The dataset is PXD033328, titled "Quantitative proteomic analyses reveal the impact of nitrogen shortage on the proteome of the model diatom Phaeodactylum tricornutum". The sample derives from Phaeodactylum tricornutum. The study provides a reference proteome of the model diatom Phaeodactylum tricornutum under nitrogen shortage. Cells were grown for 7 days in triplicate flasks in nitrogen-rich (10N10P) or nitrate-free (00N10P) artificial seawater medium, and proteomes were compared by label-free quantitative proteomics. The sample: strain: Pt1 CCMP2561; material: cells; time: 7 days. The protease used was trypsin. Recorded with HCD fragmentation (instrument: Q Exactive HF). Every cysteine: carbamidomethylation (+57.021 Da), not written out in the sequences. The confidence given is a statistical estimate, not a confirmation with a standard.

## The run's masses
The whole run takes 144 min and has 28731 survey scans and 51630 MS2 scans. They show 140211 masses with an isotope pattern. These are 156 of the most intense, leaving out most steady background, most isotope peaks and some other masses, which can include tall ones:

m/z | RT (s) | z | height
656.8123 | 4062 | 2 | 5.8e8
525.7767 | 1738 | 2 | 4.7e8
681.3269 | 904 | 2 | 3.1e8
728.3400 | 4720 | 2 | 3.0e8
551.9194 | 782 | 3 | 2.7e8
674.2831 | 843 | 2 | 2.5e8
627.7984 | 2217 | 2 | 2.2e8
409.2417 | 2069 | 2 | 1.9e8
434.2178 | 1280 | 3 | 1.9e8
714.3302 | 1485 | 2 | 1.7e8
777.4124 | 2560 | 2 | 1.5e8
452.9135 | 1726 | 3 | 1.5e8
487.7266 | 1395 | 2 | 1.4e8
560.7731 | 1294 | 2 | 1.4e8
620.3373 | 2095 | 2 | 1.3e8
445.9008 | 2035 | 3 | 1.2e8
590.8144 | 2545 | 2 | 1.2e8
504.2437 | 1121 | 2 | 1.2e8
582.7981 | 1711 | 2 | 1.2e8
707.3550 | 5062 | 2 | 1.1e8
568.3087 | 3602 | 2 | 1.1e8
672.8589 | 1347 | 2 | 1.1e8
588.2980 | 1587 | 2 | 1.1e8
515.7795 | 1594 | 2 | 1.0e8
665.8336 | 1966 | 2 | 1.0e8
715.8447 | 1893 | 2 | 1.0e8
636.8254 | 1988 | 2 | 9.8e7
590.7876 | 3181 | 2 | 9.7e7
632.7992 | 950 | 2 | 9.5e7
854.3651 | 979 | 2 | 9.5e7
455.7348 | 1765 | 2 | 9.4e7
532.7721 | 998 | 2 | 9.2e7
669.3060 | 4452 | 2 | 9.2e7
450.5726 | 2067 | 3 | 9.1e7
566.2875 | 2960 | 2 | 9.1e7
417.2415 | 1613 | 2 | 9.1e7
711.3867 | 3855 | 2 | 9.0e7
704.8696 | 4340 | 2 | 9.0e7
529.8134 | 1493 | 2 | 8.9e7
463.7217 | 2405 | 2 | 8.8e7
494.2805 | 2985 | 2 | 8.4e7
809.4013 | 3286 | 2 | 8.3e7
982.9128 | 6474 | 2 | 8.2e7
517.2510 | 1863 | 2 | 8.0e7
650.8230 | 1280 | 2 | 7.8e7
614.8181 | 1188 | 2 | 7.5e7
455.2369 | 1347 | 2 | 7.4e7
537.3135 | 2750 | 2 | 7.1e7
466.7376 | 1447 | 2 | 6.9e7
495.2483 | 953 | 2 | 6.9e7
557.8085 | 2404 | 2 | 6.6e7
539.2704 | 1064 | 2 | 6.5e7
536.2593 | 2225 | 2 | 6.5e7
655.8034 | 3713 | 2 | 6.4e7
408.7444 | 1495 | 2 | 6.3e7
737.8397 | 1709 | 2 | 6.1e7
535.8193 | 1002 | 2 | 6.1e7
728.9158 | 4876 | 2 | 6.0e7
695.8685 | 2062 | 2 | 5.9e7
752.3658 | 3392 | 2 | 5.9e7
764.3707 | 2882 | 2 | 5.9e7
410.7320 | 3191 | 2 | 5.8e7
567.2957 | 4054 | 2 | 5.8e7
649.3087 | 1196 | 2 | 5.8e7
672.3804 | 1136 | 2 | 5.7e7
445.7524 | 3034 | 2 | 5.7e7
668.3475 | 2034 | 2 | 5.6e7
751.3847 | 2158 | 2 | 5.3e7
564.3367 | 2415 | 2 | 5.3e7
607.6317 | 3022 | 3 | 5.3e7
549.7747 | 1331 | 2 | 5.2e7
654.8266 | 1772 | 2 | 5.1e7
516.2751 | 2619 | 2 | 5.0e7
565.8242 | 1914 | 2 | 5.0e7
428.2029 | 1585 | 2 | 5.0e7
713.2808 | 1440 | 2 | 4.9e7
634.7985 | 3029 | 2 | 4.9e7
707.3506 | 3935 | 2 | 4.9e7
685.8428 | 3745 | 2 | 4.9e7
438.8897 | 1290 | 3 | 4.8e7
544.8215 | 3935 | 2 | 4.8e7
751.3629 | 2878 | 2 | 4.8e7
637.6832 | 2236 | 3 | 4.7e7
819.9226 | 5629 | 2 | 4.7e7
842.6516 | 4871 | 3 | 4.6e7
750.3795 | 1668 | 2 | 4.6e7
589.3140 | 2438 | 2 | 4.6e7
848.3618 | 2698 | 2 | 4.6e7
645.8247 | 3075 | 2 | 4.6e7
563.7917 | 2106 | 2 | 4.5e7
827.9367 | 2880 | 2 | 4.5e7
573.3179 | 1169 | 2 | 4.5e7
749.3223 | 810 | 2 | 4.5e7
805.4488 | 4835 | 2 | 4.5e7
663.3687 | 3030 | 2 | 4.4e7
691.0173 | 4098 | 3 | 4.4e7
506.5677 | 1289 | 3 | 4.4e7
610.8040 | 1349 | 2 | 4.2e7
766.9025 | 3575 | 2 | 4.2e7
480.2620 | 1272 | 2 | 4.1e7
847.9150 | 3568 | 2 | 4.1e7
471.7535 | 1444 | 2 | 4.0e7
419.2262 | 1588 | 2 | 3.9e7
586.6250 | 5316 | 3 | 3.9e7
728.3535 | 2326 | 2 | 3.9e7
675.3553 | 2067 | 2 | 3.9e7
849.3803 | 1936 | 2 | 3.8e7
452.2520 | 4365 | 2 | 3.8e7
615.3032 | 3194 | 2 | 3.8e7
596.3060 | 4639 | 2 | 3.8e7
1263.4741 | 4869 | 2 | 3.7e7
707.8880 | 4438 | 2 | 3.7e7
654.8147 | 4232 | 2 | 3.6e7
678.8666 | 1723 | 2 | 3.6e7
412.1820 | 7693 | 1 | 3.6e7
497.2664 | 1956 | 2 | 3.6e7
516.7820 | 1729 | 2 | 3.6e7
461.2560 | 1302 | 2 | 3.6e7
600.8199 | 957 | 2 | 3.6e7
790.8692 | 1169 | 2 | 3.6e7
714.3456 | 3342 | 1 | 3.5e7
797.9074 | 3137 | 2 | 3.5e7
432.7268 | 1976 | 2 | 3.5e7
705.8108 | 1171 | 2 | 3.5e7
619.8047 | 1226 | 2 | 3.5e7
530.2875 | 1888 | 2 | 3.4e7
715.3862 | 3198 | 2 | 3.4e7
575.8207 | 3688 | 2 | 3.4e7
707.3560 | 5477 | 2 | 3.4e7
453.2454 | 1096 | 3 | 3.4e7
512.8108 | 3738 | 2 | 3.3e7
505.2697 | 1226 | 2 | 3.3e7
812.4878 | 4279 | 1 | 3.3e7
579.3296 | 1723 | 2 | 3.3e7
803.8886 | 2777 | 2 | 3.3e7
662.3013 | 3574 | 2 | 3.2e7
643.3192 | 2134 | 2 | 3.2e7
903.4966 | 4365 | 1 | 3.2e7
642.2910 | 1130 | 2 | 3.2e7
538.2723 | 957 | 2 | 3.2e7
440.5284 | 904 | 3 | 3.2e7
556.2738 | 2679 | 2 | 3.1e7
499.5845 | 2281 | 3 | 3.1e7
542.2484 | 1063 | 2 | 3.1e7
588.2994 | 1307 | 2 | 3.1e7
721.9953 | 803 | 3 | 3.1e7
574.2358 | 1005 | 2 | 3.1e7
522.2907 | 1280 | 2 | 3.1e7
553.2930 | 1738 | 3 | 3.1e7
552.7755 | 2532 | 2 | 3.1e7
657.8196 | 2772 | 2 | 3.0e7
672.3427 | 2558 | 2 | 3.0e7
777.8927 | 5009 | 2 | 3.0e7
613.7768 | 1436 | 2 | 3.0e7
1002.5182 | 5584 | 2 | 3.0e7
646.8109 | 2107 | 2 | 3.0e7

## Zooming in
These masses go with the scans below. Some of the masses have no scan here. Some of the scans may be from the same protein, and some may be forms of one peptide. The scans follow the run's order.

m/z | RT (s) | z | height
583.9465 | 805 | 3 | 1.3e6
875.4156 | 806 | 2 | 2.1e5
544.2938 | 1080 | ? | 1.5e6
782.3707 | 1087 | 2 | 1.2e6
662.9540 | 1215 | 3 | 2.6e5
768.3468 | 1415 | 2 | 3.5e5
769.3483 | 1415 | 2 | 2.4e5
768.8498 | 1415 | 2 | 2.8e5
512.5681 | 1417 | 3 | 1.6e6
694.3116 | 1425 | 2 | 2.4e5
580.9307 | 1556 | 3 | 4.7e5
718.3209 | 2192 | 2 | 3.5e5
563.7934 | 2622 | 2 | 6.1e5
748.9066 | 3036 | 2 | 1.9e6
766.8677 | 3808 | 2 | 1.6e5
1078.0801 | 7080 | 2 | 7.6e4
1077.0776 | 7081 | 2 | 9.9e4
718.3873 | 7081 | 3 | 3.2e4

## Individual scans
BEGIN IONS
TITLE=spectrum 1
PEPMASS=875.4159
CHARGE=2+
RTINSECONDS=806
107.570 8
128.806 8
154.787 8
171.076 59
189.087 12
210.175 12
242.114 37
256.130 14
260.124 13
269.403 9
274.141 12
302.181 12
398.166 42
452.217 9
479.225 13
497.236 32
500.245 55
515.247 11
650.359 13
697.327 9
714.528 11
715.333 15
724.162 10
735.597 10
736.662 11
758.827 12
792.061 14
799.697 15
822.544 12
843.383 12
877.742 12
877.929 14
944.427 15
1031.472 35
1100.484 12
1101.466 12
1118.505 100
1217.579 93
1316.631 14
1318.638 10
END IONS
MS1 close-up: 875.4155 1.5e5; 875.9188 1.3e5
Annotated peaks:
- 500.245: y4
- 715.333: y6 +SQ
- 843.383: y7 +Q
- 944.427: y8 +T
- 1031.472: y9 +S
- 1118.505: y10 +S
- 1217.579: y11 +V
- 1316.631: y12 +V
- 189.087: b2 +ST
- 260.124: b3 +A
- 697.327: y6-H2O
- 1100.484: y10-H2O
- 1101.466: y10-NH3
- 171.076: b2-H2O
- 242.114: b3-H2O
- 515.247: b6-H2O
- 256.130: internal-SSV-H2O
- 274.141: internal-SSV
Best hit: STASSVVSSTQSQHSEK [almost certain]

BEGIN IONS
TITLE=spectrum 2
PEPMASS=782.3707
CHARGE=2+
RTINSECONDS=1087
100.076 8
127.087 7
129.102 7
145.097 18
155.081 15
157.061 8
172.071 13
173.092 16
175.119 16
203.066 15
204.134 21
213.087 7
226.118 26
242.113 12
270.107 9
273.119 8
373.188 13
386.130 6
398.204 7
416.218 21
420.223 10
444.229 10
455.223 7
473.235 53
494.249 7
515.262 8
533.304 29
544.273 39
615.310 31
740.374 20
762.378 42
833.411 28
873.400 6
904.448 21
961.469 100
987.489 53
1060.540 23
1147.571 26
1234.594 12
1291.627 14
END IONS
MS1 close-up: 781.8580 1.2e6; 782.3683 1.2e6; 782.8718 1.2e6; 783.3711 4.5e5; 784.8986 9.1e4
Annotated peaks:
- 175.119: y1 +R
- 420.223: y4 +SSA
- 533.304: y5 +L
- 762.378: y7 +ND
- 833.411: y8 +A
- 904.448: y9 +A
- 961.469: y10 +G
- 1060.540: y11 +V
- 1147.571: y12 +S
- 1234.594: y13 +S
- 1291.627: y14 +G
- 172.071: b2 +GN
- 273.119: b3 +T
Best hit: GNTGSSVGAANDLSSAR [almost certain]

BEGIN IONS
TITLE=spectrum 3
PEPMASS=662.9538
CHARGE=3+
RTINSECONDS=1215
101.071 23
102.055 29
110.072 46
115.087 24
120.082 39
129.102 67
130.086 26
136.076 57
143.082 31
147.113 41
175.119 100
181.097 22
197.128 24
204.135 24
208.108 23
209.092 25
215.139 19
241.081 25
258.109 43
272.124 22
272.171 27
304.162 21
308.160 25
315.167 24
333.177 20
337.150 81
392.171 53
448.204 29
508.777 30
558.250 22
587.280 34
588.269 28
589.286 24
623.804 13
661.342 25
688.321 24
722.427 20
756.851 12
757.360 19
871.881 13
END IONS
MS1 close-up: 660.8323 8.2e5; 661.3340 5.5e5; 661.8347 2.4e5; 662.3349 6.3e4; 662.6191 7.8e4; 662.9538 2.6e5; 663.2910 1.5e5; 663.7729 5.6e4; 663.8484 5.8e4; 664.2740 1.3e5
Annotated peaks:
- 175.119: y1 +R
- 304.162: y2 +E
- 508.777: y8++
- 623.804: y10++ +DD
- 688.321: y11++ +E
- 756.851: y12++ +H
- 871.881: y14++ +DD
- 102.055: E immonium
- 110.072: H immonium
Best hit: NEDDHEDDSLRENLER picked at isotope +1 [highly likely]

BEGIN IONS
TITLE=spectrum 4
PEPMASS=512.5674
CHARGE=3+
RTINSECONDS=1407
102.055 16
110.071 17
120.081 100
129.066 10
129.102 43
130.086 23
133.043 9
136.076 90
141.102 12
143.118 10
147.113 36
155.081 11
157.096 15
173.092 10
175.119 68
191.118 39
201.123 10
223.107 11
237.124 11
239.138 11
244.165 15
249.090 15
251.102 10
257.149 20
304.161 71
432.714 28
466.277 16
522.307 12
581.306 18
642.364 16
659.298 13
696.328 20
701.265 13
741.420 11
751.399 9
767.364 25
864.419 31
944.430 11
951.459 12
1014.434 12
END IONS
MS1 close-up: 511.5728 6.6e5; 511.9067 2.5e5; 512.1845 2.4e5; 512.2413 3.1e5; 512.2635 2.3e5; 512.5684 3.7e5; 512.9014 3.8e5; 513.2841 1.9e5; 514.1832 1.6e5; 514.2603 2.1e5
Annotated peaks:
- 175.119: y1 +R
- 304.161: y2 +E
- 944.430: y8
- 659.298: y11++ +CGR
- 191.118: a2
- 102.055: E immonium
- 120.081: F immonium
- 133.043: C(cam) immonium
Best hit: AFCGRPDDVVDER [highly likely]
Probable co-eluting peptide: M(+15.99)TGLYSPADDYKR (3+), giving b2 249.090, y3 466.277, y4 581.306, y5 696.328, y6 767.364, y7 864.419, y8 951.459

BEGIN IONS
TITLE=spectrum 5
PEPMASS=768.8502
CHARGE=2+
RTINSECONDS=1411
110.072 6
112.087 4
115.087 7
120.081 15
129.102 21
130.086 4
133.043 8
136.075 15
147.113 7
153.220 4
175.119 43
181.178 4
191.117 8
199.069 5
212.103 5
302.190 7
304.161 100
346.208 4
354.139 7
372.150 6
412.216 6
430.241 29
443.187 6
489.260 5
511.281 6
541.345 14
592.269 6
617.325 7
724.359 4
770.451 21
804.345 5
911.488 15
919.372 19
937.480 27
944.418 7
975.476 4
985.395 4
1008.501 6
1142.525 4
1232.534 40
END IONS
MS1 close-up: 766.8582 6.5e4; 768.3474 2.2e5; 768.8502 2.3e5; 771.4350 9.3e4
Annotated peaks:
- 175.119: y1 +R
- 304.161: y2 +E
- 617.325: y5 +VVD
- 592.269: b5
- 804.345: b7 +PD
- 919.372: b8 +D
- 1232.534: b11 +VVD
- 191.117: a2
- 112.087: R-NH3 immonium
- 120.081: F immonium
- 133.043: C(cam) immonium
Best hit: AFCGRPDDVVDER picked at isotope +1 [highly likely]

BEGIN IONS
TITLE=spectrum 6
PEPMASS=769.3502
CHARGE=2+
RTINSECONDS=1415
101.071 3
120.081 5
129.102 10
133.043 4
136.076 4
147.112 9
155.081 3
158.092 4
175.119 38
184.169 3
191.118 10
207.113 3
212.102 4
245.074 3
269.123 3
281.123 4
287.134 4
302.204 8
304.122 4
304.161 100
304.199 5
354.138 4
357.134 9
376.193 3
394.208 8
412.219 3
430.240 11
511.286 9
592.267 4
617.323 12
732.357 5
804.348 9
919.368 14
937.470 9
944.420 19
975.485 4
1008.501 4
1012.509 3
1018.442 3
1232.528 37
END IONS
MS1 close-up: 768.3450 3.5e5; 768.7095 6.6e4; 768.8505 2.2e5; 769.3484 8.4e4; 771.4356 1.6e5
Annotated peaks:
- 175.119: y1 +R
- 304.161: y2 +E
- 617.323: y5 +VVD
- 732.357: y6 +D
- 944.420: y8 +PD
- 592.267: b5
- 804.348: b7 +PD
- 919.368: b8 +D
- 1018.442: b9 +V
- 1232.528: b11 +VD
- 158.092: y1-NH3
- 287.134: y2-NH3
- 191.118: a2
- 245.074: internal-DE
- 120.081: F immonium
- 133.043: C(cam) immonium
Best hit: AFCGRPDDVVDER picked at isotope +2 [almost certain]

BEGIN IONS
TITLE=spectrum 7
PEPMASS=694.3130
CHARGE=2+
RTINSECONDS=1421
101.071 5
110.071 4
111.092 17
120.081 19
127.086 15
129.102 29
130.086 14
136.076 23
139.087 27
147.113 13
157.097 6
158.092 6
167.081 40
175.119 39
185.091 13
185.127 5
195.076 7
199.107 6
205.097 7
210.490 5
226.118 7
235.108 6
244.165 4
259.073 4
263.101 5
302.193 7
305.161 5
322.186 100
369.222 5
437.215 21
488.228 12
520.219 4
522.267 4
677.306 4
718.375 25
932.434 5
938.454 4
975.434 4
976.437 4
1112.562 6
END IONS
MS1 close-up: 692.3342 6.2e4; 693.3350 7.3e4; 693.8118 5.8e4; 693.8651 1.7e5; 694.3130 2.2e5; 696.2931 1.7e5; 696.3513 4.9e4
Annotated peaks: none made
Best hit: no confident match

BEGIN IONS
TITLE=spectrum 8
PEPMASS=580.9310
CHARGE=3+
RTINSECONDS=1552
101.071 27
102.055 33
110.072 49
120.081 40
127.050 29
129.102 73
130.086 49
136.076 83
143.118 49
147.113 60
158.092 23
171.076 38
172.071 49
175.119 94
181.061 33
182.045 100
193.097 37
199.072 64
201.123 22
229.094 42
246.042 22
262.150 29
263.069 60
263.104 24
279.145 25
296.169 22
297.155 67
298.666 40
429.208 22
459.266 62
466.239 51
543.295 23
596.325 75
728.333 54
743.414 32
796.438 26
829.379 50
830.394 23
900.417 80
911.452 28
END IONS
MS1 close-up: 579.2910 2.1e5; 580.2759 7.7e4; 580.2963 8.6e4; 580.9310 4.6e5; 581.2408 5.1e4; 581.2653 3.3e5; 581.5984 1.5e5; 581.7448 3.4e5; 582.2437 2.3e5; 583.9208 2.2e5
Annotated peaks:
- 175.119: y1 +R
- 459.266: y4 +ANV
- 596.325: y5 +H
- 298.666: y5++
- 796.438: y7 +SL
- 172.071: b2 +GN
- 229.094: b3 +G
- 158.092: y1-NH3
- 102.055: E immonium
- 110.072: H immonium
Best hit: GNGIEDDEDSLHANVR [highly likely]
Probable co-eluting peptide: DM(+15.99)ATFDQYR (2+), giving b2 263.069, y3 466.239, y5 728.333, y6 829.379, y7 900.417

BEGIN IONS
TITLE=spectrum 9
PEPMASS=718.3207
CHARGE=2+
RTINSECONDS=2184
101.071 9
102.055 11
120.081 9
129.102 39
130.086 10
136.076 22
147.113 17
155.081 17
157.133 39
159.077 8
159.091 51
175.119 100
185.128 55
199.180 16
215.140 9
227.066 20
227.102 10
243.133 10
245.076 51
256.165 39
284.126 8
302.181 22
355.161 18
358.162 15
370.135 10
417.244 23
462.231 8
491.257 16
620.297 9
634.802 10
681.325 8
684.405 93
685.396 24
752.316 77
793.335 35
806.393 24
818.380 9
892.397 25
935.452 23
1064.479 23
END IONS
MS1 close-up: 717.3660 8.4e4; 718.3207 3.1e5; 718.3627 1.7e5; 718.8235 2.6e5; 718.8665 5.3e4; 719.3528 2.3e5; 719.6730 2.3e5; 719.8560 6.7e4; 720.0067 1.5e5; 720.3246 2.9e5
Annotated peaks:
- 147.113: y1 +K
- 462.231: y4 +NNS
- 793.335: y7 +SED
- 892.397: y8 +V
- 245.076: b2 +ED
- 358.162: b3 +L
- 129.102: y1-H2O
- 130.086: y1-NH3
- 227.066: b2-H2O
- 102.055: a1
- 159.091: W immonium
Best hit: EDLWVSEDNNSK [almost certain]
Probable co-eluting peptide: LAALEESVESQTR (2+), giving y1 175.119, b2 185.128, b3 256.165, y4 491.257, y5 620.297, y9 1064.479

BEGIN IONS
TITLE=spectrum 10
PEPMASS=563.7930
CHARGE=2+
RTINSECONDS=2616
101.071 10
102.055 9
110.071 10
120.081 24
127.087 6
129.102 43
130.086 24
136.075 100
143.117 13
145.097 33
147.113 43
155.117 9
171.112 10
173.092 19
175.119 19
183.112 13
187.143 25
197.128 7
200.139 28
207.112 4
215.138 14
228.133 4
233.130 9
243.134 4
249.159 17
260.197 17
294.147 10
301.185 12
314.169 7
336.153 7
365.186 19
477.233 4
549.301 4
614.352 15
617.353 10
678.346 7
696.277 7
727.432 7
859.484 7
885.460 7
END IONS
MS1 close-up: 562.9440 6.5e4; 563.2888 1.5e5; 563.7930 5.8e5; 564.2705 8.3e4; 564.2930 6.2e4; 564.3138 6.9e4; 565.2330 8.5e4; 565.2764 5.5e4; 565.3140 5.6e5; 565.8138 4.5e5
Annotated peaks:
- 147.113: y1 +K
- 294.147: y2 +M(+15.99)
- 365.186: y3 +A
- 549.301: y5 +AI
- 678.346: y6 +E
- 173.092: b2 +TA
- 336.153: b3 +Y
- 129.102: y1-H2O
- 130.086: y1-NH3
- 301.185: y3-CH4SO
- 614.352: y6-CH4SO
- 727.432: y7-CH4SO
- 145.097: a2
- 215.138: internal-LE-CO
- 243.134: internal-LE
- 314.169: internal-LEA
- 477.233: internal-AYLE
- 102.055: E immonium
- 136.075: Y immonium
Best hit: TAYLEAIAM(+15.99)K [almost certain]

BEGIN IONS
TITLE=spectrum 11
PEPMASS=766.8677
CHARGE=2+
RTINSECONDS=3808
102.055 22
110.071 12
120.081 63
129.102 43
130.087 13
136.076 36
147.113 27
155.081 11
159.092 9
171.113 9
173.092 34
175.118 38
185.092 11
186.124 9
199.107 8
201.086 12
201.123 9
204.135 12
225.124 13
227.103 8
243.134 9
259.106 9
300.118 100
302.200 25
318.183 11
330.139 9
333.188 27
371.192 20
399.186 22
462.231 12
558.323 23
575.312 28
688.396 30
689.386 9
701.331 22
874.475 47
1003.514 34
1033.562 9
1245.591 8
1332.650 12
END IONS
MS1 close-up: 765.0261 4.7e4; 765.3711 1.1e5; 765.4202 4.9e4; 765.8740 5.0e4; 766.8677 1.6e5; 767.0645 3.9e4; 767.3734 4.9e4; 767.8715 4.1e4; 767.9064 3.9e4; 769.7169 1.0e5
Annotated peaks:
- 175.118: y1 +R
- 333.188: y3 +SA
- 462.231: y4 +E
- 575.312: y5 +L
- 688.396: y6 +L
- 874.475: y7 +W
- 1003.514: y8 +E
- 1332.650: y12
- 201.086: b2 +AE
- 173.092: a2
- 330.139: internal-SGNA
- 102.055: E immonium
- 159.092: W immonium
Best hit: AESGNAEWLLESAR [almost certain]

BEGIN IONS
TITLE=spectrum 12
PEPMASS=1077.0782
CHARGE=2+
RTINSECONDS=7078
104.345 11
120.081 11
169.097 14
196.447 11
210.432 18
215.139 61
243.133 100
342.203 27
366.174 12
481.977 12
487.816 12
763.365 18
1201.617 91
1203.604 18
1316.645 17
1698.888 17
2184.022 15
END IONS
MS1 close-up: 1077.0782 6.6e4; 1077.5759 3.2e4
Annotated peaks:
- 763.365: y6
- 1201.617: y10
- 1316.645: y11 +D
- 1698.888: y15
- 243.133: b2 +EI
- 342.203: b3 +V
- 215.139: a2
- 169.097: internal-PA
Best hit: EIVLPAITDPIIDTATWER [highly likely]

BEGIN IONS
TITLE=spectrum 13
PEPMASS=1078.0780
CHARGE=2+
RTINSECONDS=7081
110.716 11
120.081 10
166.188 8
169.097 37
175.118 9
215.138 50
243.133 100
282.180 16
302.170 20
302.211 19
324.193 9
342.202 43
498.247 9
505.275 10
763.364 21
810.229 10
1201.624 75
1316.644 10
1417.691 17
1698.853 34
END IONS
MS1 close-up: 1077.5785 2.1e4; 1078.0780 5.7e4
Annotated peaks:
- 175.118: y1 +R
- 763.364: y6
- 1201.624: y10
- 1316.644: y11 +D
- 1417.691: y12 +T
- 1698.853: y15 +PAI
- 243.133: b2 +EI
- 342.202: b3 +V
- 324.193: b3-H2O
- 215.138: a2
- 169.097: internal-PA
- 282.180: internal-LPA
Best hit: EIVLPAITDPIIDTATWER picked at isotope +2 [highly likely]

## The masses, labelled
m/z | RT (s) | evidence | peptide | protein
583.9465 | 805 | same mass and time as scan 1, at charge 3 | STASSVVSSTQSQHSEK | Uncharacterized protein (B7FP70)
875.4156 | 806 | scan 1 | STASSVVSSTQSQHSEK | Uncharacterized protein (B7FP70)
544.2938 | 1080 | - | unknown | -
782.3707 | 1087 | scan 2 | GNTGSSVGAANDLSSAR | Uncharacterized protein (B7FP70)
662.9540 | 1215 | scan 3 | NEDDHEDDSLRENLER picked at isotope +1 | Uncharacterized protein (B7FP70)
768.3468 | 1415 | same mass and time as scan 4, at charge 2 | AFCGRPDDVVDER | Uncharacterized protein (B7FP70)
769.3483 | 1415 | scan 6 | AFCGRPDDVVDER picked at isotope +2 | Uncharacterized protein (B7FP70)
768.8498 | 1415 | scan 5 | AFCGRPDDVVDER picked at isotope +1 | Uncharacterized protein (B7FP70)
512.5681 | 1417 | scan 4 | AFCGRPDDVVDER | Uncharacterized protein (B7FP70)
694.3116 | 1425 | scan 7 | unknown | -
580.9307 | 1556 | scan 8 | GNGIEDDEDSLHANVR | Uncharacterized protein (B7FP70)
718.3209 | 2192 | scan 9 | EDLWVSEDNNSK | START domain-containing protein (B7G311)
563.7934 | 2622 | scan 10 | TAYLEAIAM(+15.99)K | Uncharacterized protein (B7FP70)
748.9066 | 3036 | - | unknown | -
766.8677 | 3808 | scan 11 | AESGNAEWLLESAR | Uncharacterized protein (B7FP70)
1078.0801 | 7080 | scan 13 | EIVLPAITDPIIDTATWER picked at isotope +2 | START domain-containing protein (B7G311)
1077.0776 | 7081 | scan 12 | EIVLPAITDPIIDTATWER | START domain-containing protein (B7G311)
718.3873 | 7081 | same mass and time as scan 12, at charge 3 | EIVLPAITDPIIDTATWER | START domain-containing protein (B7G311)

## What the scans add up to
- Scans 1, 2, 3, 4, 5, 6, 8, 10 and 11: 7 peptides of Uncharacterized protein (PHATRDRAFT_42689, B7FP70). These scans cover residues 1296-1309, 1360-1375, 1394-1409, 1519-1531, 1565-1574, 1592-1608 and 1681-1697 of its 1715 residues.
- Scans 9, 12 and 13: 2 peptides of START domain-containing protein (PHATRDRAFT_47341, B7G311). These scans cover residues 164-182 and 285-296 of its 408 residues.